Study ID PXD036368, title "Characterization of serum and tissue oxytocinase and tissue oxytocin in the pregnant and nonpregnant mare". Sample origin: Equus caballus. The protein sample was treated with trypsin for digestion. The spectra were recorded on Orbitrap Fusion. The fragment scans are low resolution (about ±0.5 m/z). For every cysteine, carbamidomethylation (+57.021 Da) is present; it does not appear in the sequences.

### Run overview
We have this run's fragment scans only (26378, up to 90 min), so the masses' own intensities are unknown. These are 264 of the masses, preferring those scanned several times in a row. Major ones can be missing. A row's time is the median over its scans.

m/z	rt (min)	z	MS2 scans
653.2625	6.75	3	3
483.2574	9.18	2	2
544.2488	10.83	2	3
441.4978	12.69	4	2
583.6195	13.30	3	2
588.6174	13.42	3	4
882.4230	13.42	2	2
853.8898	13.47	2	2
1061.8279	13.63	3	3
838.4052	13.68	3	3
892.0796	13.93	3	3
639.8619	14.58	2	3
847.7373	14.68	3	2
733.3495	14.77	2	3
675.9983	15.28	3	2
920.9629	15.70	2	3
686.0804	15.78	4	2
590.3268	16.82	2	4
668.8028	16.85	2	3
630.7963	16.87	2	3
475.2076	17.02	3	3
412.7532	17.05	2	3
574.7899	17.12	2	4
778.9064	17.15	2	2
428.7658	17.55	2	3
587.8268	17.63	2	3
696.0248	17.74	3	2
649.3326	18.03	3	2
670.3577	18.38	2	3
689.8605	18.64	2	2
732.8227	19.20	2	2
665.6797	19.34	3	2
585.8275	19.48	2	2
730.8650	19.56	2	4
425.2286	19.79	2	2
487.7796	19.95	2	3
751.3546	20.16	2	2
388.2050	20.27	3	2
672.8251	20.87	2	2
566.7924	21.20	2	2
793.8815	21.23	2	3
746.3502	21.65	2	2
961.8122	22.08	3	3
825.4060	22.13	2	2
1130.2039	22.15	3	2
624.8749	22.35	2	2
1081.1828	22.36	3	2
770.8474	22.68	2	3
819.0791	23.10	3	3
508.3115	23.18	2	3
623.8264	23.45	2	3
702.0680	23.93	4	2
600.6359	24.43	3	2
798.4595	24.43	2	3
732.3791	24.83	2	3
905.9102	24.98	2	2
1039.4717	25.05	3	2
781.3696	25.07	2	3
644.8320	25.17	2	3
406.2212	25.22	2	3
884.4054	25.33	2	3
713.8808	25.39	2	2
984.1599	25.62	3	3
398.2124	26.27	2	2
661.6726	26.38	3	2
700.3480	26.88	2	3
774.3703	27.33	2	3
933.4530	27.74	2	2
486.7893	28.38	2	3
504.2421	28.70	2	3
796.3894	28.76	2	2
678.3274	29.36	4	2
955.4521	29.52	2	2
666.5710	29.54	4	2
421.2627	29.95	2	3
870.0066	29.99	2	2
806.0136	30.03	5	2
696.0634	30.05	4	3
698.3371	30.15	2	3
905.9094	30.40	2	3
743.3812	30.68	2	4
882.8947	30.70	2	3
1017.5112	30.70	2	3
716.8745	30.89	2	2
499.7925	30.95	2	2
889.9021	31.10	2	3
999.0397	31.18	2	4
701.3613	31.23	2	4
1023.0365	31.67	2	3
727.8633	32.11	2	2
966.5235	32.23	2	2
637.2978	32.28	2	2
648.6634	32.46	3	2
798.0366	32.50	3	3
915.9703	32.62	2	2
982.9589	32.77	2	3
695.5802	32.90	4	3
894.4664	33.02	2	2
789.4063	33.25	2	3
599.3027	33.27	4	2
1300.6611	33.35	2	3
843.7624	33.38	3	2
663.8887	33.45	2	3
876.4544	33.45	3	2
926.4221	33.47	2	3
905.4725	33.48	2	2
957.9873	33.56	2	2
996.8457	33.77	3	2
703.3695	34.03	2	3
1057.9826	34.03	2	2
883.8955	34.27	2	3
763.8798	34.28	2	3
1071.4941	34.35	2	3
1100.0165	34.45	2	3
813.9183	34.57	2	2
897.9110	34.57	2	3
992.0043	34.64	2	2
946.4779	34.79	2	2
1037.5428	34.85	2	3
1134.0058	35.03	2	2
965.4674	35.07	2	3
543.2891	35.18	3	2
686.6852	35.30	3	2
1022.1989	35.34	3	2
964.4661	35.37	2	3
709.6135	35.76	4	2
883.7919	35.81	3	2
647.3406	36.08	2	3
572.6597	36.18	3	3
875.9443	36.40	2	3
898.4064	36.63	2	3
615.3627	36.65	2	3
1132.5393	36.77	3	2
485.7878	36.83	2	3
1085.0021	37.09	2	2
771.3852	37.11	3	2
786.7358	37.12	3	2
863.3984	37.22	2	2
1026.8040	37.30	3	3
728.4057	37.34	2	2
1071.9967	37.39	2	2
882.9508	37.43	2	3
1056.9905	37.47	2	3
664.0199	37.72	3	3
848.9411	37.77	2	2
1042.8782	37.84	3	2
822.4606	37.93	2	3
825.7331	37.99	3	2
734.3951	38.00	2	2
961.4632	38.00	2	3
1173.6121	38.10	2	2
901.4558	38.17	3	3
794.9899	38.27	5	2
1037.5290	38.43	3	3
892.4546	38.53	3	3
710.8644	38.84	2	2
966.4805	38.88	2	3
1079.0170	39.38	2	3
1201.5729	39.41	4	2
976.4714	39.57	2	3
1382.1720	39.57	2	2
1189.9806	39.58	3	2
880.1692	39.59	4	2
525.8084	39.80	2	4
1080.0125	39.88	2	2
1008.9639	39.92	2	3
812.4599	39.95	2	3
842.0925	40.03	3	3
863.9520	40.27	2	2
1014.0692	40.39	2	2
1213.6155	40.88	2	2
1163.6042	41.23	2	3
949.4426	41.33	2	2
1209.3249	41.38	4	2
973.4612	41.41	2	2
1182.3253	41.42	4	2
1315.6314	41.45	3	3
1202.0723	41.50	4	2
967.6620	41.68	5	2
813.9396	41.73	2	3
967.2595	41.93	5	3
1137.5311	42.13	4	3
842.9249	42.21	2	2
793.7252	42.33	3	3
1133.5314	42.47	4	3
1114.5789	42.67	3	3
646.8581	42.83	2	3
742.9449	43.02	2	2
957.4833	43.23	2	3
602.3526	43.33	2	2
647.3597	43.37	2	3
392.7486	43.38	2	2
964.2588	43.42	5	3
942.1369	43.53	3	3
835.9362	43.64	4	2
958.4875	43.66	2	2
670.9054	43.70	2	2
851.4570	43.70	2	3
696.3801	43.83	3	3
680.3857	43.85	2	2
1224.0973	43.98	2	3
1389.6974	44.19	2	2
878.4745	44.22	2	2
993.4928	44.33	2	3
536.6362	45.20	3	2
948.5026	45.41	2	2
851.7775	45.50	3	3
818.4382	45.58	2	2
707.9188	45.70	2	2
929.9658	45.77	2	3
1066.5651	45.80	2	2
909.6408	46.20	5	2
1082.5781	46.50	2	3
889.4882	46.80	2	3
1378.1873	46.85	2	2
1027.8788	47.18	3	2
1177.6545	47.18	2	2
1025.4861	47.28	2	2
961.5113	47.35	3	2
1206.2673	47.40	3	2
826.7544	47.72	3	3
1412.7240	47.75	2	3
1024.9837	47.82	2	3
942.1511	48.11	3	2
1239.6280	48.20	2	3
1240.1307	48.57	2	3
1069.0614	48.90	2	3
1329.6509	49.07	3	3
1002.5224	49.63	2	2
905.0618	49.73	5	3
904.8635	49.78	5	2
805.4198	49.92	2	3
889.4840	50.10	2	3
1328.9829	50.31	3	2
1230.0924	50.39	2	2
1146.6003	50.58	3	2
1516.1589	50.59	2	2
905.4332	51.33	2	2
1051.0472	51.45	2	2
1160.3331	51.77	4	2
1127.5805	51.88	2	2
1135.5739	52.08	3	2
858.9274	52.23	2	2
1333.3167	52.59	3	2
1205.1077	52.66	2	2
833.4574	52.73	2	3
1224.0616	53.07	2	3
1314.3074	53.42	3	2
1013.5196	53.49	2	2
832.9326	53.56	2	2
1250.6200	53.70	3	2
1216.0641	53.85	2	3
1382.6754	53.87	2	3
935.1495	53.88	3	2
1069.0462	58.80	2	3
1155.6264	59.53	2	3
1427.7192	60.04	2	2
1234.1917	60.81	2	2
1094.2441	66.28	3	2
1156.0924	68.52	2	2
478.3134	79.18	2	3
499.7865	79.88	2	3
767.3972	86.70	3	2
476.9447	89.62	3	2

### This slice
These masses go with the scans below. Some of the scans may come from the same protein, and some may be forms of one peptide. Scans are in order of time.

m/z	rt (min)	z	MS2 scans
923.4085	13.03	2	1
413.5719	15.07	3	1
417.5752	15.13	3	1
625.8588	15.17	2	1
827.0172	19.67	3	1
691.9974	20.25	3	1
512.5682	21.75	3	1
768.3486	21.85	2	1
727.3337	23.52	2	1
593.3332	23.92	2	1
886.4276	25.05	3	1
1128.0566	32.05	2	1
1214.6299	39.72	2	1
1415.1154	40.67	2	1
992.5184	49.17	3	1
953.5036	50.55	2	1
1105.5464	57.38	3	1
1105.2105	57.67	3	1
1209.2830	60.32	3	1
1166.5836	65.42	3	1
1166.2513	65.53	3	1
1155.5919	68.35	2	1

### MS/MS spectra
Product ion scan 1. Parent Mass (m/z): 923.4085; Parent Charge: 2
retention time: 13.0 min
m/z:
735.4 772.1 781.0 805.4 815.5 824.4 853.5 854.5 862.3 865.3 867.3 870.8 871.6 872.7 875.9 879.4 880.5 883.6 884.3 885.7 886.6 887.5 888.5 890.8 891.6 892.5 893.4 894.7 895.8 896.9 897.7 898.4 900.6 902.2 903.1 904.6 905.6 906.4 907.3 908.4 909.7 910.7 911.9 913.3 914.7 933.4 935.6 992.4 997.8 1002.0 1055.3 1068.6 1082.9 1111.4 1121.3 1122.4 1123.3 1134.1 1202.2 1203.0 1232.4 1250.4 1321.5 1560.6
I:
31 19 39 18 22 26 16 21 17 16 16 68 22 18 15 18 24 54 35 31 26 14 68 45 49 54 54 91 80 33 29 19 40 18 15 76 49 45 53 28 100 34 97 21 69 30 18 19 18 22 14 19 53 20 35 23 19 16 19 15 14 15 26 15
Peptide candidates:
- TPSPAAAEEAGESENKGNS [0.99]
Protein: Symplekin (SYMPK, A0A9L0R7X6)
Fragment matches:
914.7,prec-H2O^2
781.0,y16^2
1121.3,y11
735.4,y7
824.4,y17^2
1321.5,y13
1122.4,y11+i
854.5,b9
1111.4,b12
992.4,y10
1250.4,y12
1560.6,y16

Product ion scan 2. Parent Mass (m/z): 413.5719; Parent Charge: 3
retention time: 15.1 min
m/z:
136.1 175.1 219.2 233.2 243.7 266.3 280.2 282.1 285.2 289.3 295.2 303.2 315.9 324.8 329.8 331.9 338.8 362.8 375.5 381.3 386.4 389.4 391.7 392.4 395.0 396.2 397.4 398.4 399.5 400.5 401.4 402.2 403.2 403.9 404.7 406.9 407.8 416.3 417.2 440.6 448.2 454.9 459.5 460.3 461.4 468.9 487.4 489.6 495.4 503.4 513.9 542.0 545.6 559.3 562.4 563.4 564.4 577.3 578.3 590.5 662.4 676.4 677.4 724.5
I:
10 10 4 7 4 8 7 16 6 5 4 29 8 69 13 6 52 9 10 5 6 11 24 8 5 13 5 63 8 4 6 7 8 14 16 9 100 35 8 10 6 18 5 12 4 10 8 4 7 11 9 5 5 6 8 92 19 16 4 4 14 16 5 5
Peptide candidates:
- RKYEVFLQR [0.99]
Protein: Unconventional myosin-Ic (MYO1C, A0A9L0RPC6)
Fragment matches:
407.8,prec-H2O^3
563.4,y4
398.4,y3-H2O
338.8,b5^2
416.3,y3
303.2,y2
564.4,y4+i
282.1,y4^2
676.4,b5
577.3,b4
662.4,y5
396.2,y6^2
329.8,b5-H2O^2
468.9,b7^2 or y7-H2O^2
175.1,y1
136.1,immonium Y
417.2,y3+i
399.5,y3-H2O+i
331.9,y5^2
559.3,b4-H2O
542.0,y8^2
289.3,b4^2
677.4,b5+i
578.3,b4+i

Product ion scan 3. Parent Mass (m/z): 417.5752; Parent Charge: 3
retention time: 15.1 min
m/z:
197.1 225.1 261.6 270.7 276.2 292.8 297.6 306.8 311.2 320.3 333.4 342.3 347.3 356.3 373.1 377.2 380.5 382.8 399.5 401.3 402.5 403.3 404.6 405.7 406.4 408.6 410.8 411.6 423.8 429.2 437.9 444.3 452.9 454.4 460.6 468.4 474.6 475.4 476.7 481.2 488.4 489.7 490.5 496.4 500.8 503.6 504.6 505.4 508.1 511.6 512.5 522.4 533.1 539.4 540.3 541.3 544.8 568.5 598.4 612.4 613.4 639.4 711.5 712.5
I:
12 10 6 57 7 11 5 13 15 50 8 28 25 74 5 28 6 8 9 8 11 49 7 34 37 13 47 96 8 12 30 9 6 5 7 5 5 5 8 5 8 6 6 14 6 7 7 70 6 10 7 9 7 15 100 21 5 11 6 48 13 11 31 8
Peptide candidates:
- IKAEGIVYTTR [0.99]
Protein: Alpha-aminoadipic semialdehyde synthase, mitochondrial (AASS, F6Q1I3)
Fragment matches:
540.3,y4
411.6,prec-H2O^3
356.3,b7^2
505.4,y9^2
270.7,y4^2
320.3,y5^2
612.4,b6
405.7,y7^2
711.5,b7
437.9,b8^2
377.2,y3
347.3,b7-H2O^2
541.3,y4+i
306.8,b6^2
613.4,b6+i
639.4,y5
522.4,y4-H2O
488.4,b9^2
712.5,b7+i
276.2,y2

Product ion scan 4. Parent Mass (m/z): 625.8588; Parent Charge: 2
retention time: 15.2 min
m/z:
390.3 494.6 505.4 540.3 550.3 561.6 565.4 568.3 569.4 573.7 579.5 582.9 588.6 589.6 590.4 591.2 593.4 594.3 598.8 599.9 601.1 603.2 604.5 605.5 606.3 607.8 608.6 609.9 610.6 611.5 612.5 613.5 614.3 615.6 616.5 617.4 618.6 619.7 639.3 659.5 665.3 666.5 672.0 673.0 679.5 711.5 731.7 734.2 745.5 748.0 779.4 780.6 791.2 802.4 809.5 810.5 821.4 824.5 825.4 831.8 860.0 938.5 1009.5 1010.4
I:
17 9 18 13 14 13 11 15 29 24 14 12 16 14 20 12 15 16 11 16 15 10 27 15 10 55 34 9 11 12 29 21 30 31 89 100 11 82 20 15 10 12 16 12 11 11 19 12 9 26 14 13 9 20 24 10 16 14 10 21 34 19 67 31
Same neutral mass as scan 3, in a different charge state and at about the same time. Shared peaks include that scan's b7, y4, y5 and y9^2.
Peptide candidates:
- IKAEGIVYTTR [0.99]
Protein: Alpha-aminoadipic semialdehyde synthase, mitochondrial (AASS, F6Q1I3)
Fragment matches:
616.5,prec-H2O^2
1009.5,y9
1010.4,y9+i
809.5,y7
639.3,y5
938.5,y8
505.4,y9^2
540.3,y4
711.5,b7
810.5,y7+i

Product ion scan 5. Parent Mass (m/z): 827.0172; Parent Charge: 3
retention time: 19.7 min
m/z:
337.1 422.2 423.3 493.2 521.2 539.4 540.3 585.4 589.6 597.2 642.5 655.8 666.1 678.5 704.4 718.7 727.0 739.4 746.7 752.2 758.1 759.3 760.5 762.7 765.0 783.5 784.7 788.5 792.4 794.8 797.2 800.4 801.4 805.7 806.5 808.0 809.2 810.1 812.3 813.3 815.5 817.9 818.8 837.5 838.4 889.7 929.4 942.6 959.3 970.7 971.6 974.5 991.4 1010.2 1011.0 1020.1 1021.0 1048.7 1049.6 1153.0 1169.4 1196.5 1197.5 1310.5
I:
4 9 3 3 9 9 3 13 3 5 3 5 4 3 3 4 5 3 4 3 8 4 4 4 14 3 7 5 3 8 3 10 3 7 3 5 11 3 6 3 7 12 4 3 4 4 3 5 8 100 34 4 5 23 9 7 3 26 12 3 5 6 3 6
Peptide candidates:
- NLKETM[Oxidation]CSSENPIM[Oxidation]SQCFDR [0.90]
Protein: Unconventional myosin-Ic (MYO1C, A0A9L0RPC6)
Fragment matches:
585.4,y9^2
959.3,y7
1196.5,b10
812.3,y6
1310.5,b11
655.8,b11^2
597.2,y4
1169.4,y9
704.4,b12^2
1153.0,b19^2
1197.5,b10+i
813.3,y6+i

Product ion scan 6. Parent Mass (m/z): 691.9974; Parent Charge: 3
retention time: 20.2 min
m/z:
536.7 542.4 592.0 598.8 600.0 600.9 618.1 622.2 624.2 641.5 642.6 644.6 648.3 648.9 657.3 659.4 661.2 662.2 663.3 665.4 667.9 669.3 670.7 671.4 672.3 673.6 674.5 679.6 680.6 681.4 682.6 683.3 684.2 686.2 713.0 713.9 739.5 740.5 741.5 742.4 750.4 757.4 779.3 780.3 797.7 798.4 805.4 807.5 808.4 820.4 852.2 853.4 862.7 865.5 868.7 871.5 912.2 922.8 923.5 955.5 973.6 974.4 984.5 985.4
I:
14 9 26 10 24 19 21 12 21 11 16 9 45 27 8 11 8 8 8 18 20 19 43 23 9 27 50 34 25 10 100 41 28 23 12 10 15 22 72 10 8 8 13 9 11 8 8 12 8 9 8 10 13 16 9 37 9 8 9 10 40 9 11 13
Peptide candidates:
- KTDGVYDPVEYDKYPER [0.90]
Protein: Alpha-aminoadipic semialdehyde synthase, mitochondrial (AASS, F6Q1I3)
Fragment matches:
648.3,y10^2
973.6,y16^2
600.0,y9^2
865.5,y14^2
779.3,b7
807.5,y6
922.8,y15^2

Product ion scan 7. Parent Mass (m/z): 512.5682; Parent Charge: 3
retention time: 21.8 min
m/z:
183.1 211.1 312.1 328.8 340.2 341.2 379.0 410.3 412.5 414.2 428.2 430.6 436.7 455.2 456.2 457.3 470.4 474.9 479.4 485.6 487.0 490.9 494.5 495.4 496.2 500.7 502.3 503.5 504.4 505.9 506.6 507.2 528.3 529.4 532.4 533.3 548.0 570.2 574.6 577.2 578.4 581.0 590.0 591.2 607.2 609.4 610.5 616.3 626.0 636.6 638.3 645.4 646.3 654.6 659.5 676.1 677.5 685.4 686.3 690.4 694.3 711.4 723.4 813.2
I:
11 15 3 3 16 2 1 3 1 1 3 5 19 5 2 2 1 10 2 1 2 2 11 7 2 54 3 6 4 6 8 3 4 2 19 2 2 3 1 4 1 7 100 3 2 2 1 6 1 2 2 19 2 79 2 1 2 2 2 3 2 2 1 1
Peptide candidates:
- EVEDDEYKAFYK [0.99]
Protein: Endoplasmin (HSP90B1, A0A9L0T291)
Fragment matches:
590.0,y9^2
654.6,y10^2
645.4,y10-H2O^2
532.4,y8^2
436.7,y10^3
340.2,b3-H2O
211.1,b2-H2O
474.9,y7^2
506.6,prec-H2O^3
455.2,b4-H2O
528.3,y4
410.3,y6^2
570.2,b5-H2O
328.8,y5^2
457.3,y3
456.2,b4-H2O+i

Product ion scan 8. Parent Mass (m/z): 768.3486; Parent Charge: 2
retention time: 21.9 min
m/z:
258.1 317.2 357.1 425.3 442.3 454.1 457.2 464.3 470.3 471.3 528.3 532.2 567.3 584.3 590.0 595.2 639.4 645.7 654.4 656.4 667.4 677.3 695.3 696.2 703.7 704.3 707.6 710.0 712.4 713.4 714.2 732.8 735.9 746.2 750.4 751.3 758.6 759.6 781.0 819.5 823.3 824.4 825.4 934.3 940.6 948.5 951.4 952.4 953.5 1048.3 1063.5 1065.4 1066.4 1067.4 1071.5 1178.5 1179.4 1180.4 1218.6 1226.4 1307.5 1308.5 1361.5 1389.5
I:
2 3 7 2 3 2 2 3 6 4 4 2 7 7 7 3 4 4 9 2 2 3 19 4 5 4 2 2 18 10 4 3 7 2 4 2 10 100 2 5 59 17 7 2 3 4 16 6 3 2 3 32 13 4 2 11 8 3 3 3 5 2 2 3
The same neutral mass as scan 7, in a different charge state and at about the same time. Shared peaks include scan 7's y3, y4 and y10^2.
Peptide candidates:
- EVEDDEYKAFYK [0.99]
Protein: Endoplasmin (HSP90B1, A0A9L0T291)
Fragment matches:
759.6,prec-H2O^2
695.3,b11^2 or y11-H2O^2
1178.5,y9
654.4,y10^2
1179.4,y9+i
819.5,y6
1307.5,y10
528.3,y4
948.5,y7
1063.5,y8
1226.4,b10
656.4,y5
457.2,y3
1361.5,a11
1308.5,y10+i

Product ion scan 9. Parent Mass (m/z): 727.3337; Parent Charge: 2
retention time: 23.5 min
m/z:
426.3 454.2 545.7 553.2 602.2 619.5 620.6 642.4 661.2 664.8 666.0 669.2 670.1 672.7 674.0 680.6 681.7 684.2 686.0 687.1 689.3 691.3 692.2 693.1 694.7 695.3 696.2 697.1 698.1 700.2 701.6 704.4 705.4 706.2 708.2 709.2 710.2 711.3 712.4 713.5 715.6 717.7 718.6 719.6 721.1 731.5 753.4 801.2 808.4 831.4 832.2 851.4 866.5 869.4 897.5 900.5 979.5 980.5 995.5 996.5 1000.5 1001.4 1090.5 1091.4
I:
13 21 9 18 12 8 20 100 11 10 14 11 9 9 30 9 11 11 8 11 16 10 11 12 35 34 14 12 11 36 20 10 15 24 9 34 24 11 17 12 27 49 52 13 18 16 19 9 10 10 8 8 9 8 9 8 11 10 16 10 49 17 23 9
Peptide candidates:
- DDNIEITVGSDM[Oxidation]K with an M+1 precursor [0.95]
Protein: Alpha-aminoadipic semialdehyde synthase, mitochondrial (AASS, F6Q1I3)
Fragment matches:
718.6,prec-NH3^2
717.7,prec-H2O^2
700.2,b6
753.4,y7
553.2,y5
995.5,y9
996.5,y9+i
801.2,b7
866.5,y8
900.5,b8

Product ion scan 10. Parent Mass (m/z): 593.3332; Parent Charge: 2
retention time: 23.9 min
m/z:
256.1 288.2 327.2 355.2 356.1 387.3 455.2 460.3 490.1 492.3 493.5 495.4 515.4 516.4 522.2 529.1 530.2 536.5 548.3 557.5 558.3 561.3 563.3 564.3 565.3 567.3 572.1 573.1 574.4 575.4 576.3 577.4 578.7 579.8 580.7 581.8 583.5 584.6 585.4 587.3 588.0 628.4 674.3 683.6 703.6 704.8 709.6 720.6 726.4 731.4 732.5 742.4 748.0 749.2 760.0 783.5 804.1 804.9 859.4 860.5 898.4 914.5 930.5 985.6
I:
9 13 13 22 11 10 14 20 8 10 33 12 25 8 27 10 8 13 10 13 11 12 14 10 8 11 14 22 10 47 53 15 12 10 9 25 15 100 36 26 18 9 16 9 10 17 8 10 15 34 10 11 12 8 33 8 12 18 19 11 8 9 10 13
Peptide candidates:
- AALAQGTLGDLR [0.99]
Protein: Dihydrodiol dehydrogenase (DHDH, F7C081)
Fragment matches:
584.6,prec-H2O^2
731.4,y7
460.3,y4
859.4,y8
674.3,y6
726.4,b8
455.2,b5
327.2,b4
288.2,y2
860.5,y8+i
732.5,y7+i
930.5,y9
256.1,b3
783.5,b9
898.4,b10

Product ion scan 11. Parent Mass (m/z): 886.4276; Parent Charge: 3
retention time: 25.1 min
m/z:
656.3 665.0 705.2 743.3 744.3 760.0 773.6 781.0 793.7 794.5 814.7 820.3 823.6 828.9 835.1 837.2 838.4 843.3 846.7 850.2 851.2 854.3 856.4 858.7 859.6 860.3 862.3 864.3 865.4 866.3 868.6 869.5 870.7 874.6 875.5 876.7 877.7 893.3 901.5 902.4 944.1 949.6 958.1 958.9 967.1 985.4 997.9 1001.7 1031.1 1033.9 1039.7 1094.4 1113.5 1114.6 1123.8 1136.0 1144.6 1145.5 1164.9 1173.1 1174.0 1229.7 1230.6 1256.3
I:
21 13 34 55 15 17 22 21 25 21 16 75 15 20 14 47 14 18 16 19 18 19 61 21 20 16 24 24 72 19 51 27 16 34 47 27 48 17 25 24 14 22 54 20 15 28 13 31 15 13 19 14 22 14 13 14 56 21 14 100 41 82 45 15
Peptide candidates:
- AQLGPLQQHLQDSQQEISSM[Oxidation]QM[Oxidation]K [0.99]
Protein: Epidermal growth factor receptor substrate 15 (EPS15, F6WFQ1)
Fragment matches:
1173.1,y20^2
1229.7,y21^2
820.3,y21^3
856.4,y7
1144.6,y19^2
743.3,y6
958.1,b17^2
837.2,b15^2
1001.7,b18^2
985.4,y8
901.5,b16^2
1113.5,y9
656.3,y5
1039.7,y17^2
744.3,y6+i
1256.3,b22^2
1114.6,y9+i
665.0,y11^2

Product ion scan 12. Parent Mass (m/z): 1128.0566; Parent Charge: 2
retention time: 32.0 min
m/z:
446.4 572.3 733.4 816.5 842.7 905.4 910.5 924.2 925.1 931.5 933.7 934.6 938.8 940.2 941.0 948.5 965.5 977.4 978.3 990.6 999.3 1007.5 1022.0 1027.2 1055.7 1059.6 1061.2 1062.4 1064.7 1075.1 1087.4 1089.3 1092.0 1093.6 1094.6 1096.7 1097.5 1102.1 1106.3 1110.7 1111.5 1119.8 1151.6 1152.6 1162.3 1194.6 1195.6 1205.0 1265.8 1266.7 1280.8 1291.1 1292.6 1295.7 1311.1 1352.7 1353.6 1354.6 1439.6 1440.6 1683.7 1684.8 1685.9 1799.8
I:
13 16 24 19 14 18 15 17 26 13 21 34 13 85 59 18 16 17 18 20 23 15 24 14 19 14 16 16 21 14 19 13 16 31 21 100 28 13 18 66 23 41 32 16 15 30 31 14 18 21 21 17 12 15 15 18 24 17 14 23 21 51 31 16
Peptide candidates:
- VNNEDPFSSATSSSVSTVVVTK [0.90]
Protein: Epidermal growth factor receptor substrate 15 (EPS15, F6WFQ1)
Fragment matches:
1093.6,y11
1194.6,y12
733.4,y7
1683.7,y17
1094.6,y11+i
990.6,b9
816.5,b7
1352.7,y14
1265.8,y13
1061.2,b10
572.3,b5
1162.3,b11
1439.6,y15
842.7,y17^2
446.4,y4

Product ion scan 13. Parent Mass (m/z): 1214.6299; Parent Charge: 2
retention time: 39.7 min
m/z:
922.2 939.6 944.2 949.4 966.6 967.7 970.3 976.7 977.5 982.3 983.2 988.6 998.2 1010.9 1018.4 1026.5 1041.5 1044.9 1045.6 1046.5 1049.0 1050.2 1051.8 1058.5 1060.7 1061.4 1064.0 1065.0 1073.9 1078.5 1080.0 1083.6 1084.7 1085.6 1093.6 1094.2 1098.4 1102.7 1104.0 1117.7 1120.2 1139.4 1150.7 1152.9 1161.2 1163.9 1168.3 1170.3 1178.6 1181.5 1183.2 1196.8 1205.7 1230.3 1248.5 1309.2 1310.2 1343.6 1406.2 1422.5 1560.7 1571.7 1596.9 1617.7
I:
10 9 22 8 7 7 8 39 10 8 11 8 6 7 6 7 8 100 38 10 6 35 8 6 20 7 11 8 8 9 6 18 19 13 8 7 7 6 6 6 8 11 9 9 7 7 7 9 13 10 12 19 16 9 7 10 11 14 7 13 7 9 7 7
Peptide candidates:
- EISPDTTLLDLQNNEISELRK [0.90]
Protein: Biglycan (BGN, O46403)
Fragment matches:
1050.2,y18^2
944.2,y16^2
1205.7,prec-H2O^2
1343.6,y11
1422.5,b13-H2O
1571.7,y13
1093.6,y19^2
988.6,y8
1102.7,y9

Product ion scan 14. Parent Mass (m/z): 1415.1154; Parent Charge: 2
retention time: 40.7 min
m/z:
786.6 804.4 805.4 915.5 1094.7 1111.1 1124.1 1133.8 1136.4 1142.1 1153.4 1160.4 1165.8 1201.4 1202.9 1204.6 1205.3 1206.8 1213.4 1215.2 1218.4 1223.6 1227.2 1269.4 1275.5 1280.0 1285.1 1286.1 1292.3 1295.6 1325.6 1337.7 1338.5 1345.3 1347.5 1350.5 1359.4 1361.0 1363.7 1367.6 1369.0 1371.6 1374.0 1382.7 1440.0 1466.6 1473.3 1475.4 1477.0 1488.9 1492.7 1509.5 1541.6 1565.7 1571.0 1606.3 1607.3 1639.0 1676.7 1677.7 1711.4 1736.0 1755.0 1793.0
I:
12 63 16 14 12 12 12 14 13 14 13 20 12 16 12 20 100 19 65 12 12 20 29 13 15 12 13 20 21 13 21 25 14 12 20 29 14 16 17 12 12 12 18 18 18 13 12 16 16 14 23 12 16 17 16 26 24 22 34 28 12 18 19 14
Peptide candidates:
- NM[Oxidation]NCIEM[Oxidation]GGNPLENSGFQPGAFDGLK [0.90]
Protein: Biglycan (BGN, O46403)
Fragment matches:
804.4,y8
1676.7,y16
1677.7,y16+i
1337.7,y13
1492.7,b13
1223.6,y12
1363.7,b12
805.4,y8+i
915.5,y9-NH3 or y18-H2O^2
1338.5,y13+i
1466.6,y14
1136.4,b10-NH3 or y11
1153.4,b10

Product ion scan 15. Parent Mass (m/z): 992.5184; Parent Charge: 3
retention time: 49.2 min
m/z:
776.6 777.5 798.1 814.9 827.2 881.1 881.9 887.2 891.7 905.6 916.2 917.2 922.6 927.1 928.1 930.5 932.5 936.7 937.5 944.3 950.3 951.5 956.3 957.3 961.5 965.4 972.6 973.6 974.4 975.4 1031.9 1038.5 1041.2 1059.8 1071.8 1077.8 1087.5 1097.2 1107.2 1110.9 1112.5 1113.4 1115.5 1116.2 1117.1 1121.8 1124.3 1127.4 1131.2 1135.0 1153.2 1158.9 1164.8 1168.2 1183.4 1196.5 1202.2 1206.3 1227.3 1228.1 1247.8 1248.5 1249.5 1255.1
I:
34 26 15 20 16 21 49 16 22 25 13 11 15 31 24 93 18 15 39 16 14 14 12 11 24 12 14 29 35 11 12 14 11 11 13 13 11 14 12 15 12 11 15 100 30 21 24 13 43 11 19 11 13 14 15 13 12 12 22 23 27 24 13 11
Peptide candidates: unassigned

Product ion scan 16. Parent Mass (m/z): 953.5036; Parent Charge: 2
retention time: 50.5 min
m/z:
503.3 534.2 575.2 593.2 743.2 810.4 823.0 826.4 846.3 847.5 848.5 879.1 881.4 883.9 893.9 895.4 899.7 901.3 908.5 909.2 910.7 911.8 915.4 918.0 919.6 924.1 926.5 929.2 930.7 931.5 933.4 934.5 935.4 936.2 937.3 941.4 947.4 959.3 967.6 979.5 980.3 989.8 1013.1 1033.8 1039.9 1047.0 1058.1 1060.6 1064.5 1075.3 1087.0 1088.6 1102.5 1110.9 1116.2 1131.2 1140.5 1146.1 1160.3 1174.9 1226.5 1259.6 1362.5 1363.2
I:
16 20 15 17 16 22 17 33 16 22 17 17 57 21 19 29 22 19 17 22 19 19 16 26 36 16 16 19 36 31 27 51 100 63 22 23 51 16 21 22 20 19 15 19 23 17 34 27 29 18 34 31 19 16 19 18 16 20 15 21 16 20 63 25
Peptide candidates:
- SM[Oxidation]LGELAQIPGLSLDFAK [0.90]
Protein: Peroxisomal multifunctional enzyme type 2 (HSD17B4, A0A3Q2LE65)
Fragment matches:
947.4,y9
1060.6,y10
534.2,b5
1259.6,y12
593.2,y5
1226.5,b12
846.3,b8

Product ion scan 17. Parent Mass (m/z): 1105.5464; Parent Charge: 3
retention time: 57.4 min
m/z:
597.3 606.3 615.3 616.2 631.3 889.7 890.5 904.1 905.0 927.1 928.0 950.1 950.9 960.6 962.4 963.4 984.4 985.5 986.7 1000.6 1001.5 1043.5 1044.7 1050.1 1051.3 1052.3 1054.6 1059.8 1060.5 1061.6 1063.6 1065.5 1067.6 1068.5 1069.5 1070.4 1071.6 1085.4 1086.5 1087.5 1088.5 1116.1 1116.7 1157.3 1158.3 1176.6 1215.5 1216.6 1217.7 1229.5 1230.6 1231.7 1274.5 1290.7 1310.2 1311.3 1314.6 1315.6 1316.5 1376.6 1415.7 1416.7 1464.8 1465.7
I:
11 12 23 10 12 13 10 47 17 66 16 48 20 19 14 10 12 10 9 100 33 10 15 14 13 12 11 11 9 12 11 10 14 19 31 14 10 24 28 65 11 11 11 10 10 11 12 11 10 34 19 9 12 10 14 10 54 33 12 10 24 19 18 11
Peptide candidates:
- VVNVAGGGSFLDVVTPM[Oxidation]DYFPGLNLEGYPNR with an M+1 precursor [0.80]
- VVNVAGGGSFLDVVTP[Oxidation]MDYFPGLNLEGYPNR with an M+1 precursor [0.10]
Same sequence; the site is what is uncertain.
Protein: Alpha-aminoadipic semialdehyde synthase, mitochondrial (AASS, F6Q1I3)
Fragment matches for the first candidate:
1000.6,y17^2
1314.6,b14
950.1,y16^2
1229.5,y11
1315.6,b14+i
1415.7,b15
615.3,y11^2
1230.6,y11+i
1416.7,b15+i
1464.8,b28^2
962.4,y8
1050.1,y18^2
984.4,b11-NH3
1215.5,b13
597.3,b7
1216.6,b13+i
1176.6,b23^2
1376.6,y12
963.4,y8+i

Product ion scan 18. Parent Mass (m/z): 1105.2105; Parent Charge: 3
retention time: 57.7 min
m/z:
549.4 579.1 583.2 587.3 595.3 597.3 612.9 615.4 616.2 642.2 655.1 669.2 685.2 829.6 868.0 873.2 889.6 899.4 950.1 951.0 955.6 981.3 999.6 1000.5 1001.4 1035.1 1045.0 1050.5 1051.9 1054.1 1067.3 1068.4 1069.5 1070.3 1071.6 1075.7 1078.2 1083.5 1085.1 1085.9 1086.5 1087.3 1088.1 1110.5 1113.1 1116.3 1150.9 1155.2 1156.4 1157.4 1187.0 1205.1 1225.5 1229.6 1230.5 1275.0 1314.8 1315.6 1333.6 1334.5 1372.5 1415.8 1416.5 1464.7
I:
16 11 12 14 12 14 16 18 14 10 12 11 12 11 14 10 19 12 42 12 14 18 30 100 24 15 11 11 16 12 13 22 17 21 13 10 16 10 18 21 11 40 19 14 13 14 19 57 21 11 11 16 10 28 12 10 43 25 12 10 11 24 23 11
Peptide candidates:
- VVNVAGGGSFLDVVTPM[Oxidation]DYFPGLNLEGYPNR [0.90]
Protein: Alpha-aminoadipic semialdehyde synthase, mitochondrial (AASS, F6Q1I3)
Fragment matches:
1000.5,y17^2
1314.8,b14
950.1,y16^2
1229.6,y11
1315.6,b14+i
1415.8,b15
615.4,y11^2
549.4,y4
1230.5,y11+i
1464.7,b28^2
1075.7,y9

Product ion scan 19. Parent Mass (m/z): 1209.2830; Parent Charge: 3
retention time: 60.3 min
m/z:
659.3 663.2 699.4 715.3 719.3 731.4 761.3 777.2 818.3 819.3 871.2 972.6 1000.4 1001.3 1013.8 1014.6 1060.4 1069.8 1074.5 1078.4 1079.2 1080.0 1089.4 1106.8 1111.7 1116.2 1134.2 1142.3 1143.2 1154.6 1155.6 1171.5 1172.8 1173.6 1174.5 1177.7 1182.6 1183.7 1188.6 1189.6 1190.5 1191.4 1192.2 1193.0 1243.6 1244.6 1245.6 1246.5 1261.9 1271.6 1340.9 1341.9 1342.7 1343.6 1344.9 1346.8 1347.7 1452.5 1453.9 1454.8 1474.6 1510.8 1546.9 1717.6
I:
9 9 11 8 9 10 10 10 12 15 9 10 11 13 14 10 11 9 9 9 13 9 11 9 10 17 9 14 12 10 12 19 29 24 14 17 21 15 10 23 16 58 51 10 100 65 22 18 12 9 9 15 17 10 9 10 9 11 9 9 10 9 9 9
Peptide candidates:
- KLGDDTQLEAAEWLGLLGDEQVPQAESVVDALSK with an M+1 precursor [0.90]
Protein: Alpha-aminoadipic semialdehyde synthase, mitochondrial (AASS, F6Q1I3)
Fragment matches:
1243.6,y12
1244.6,y12+i
1191.4,b22^2
1177.7,y22^2
1342.7,y13
1142.3,b21^2 or b11
1013.8,b19^2
818.3,y8
1000.4,b9
1343.6,y13+i
731.4,y7
1271.6,b12
1546.9,b29^2
871.2,b8 or b16^2

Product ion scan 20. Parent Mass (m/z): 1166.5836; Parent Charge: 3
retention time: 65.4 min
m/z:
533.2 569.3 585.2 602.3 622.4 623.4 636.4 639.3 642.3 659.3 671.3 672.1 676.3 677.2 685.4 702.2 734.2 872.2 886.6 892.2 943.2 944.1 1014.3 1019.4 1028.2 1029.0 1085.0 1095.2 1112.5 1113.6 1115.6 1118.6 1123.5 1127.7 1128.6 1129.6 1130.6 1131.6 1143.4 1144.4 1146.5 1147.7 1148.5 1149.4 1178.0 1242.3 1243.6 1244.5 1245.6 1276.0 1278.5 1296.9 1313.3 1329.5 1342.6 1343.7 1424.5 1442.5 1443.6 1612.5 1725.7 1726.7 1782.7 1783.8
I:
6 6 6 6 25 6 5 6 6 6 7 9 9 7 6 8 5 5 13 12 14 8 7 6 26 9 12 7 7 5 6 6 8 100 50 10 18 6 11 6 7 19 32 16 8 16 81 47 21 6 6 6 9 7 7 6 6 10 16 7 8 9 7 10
Peptide candidates:
- LGDDTQLEAAEWLGLLGDEQVPQAESVVDALSK with an M+1 precursor [0.90]
Protein: Alpha-aminoadipic semialdehyde synthase, mitochondrial (AASS, F6Q1I3)
Fragment matches:
1127.7,b21^2
1243.6,y12
1244.5,y12+i
1028.2,y20^2
622.4,y12^2
1242.3,y23^2
943.2,y18^2 or b9
886.6,y17^2
892.2,b17^2
1085.0,y21^2
1143.4,b11
1442.5,b13
1726.7,b16+i
1313.3,y25^2
672.1,y13^2
1725.7,b16
1329.5,b12
1612.5,b15
1146.5,y11
1014.3,b10
1782.7,b17
1342.6,y13
1118.6,b21-H2O^2
1343.7,y13+i
1144.4,b11+i
533.2,y5
872.2,b8

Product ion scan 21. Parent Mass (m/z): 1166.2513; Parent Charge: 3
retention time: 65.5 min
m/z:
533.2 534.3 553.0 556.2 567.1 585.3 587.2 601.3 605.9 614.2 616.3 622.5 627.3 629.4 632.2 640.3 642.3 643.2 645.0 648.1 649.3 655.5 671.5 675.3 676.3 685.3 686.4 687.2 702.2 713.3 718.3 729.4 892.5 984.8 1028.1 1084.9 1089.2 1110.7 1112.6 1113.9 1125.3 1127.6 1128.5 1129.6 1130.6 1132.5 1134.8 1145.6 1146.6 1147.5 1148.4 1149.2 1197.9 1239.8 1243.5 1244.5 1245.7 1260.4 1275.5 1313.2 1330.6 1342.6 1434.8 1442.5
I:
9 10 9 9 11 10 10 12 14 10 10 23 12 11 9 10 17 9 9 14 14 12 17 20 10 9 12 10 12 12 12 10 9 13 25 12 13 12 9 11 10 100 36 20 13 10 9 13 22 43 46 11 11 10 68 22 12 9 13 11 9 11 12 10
Peptide candidates:
- LGDDTQLEAAEWLGLLGDEQVPQAESVVDALSK [0.90]
Protein: Alpha-aminoadipic semialdehyde synthase, mitochondrial (AASS, F6Q1I3)
Fragment matches:
1127.6,b21^2
1243.5,y12
1028.1,y20^2
622.5,y12^2
1146.6,y11
1244.5,y12+i
1084.9,y21^2
1342.6,y13
1313.2,y25^2
533.2,y5
632.2,y6

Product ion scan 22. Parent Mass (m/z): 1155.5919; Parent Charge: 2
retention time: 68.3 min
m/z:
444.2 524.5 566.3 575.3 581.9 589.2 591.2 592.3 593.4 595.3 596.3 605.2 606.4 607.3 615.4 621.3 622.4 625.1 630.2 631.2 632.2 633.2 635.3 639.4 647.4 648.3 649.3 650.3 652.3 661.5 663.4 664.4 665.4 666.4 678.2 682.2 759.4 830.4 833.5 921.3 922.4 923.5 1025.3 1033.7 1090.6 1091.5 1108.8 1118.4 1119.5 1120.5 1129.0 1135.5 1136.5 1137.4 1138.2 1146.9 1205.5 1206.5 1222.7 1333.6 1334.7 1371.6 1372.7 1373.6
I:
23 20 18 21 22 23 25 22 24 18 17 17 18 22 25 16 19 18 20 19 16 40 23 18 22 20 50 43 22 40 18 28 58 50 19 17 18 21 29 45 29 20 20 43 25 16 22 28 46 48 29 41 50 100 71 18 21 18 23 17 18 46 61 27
Peptide candidates:
- [Acetyl]-SDQAWSFLKDFLAGGVAAAVSK [0.90]
Protein: a variant or close relative of ADP/ATP translocase (SLC25A5, K9KEM4)
Fragment matches:
1033.7,y20^2
1090.6,y12
444.2,b4
830.4,y10
1205.5,y13
630.2,b5
1206.5,y13+i
759.4,y9
1333.6,y14
1091.5,y12+i

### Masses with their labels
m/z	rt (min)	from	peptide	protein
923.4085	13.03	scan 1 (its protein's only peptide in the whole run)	TPSPAAAEEAGESENKGNS	SYMPK (rests on one peptide)
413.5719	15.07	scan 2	RKYEVFLQR	MYO1C
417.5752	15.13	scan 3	IKAEGIVYTTR	AASS
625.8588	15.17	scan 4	IKAEGIVYTTR	AASS
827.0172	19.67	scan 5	NLKETM[Oxidation]CSSENPIM[Oxidation]SQCFDR	MYO1C
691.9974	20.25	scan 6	KTDGVYDPVEYDKYPER	AASS
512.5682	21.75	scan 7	EVEDDEYKAFYK	HSP90B1
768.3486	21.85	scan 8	EVEDDEYKAFYK	HSP90B1
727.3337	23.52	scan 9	DDNIEITVGSDM[Oxidation]K with an M+1 precursor	AASS
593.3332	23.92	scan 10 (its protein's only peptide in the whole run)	AALAQGTLGDLR	DHDH (rests on one peptide)
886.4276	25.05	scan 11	AQLGPLQQHLQDSQQEISSM[Oxidation]QM[Oxidation]K	EPS15
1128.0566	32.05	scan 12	VNNEDPFSSATSSSVSTVVVTK	EPS15
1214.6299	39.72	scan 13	EISPDTTLLDLQNNEISELRK	BGN
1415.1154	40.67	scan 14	NM[Oxidation]NCIEM[Oxidation]GGNPLENSGFQPGAFDGLK	BGN
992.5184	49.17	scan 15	no label	-
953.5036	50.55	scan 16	SM[Oxidation]LGELAQIPGLSLDFAK	HSD17B4
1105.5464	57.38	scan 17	VVNVAGGGSFLDVVTPM[Oxidation]DYFPGLNLEGYPNR with an M+1 precursor (site uncertain)	AASS
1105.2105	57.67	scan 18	VVNVAGGGSFLDVVTPM[Oxidation]DYFPGLNLEGYPNR	AASS
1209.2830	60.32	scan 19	KLGDDTQLEAAEWLGLLGDEQVPQAESVVDALSK with an M+1 precursor	AASS
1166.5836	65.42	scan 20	LGDDTQLEAAEWLGLLGDEQVPQAESVVDALSK with an M+1 precursor	AASS
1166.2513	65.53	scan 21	LGDDTQLEAAEWLGLLGDEQVPQAESVVDALSK	AASS
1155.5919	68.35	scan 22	[Acetyl]-SDQAWSFLKDFLAGGVAAAVSK	a variant or close relative of SLC25A5

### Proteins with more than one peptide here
- Scans 2 and 5: 2 peptides of Unconventional myosin-Ic (MYO1C, A0A9L0RPC6). These scans cover residues 595-614 and 692-700 of its 1089 residues.
- Scans 3, 4, 6, 9, 17, 18, 19, 20 and 21: 6 peptides of Alpha-aminoadipic semialdehyde synthase, mitochondrial (AASS, F6Q1I3). These scans cover residues 283-299, 510-522, 681-711, 794-827 and 918-928 of its 933 residues.
- Scans 11 and 12: 2 peptides of Epidermal growth factor receptor substrate 15 (EPS15, F6WFQ1). These scans cover residues 473-495 and 736-757 of its 936 residues.
- Scans 13 and 14: 2 peptides of Biglycan (BGN, O46403). These scans cover residues 91-111 and 188-213 of its 372 residues.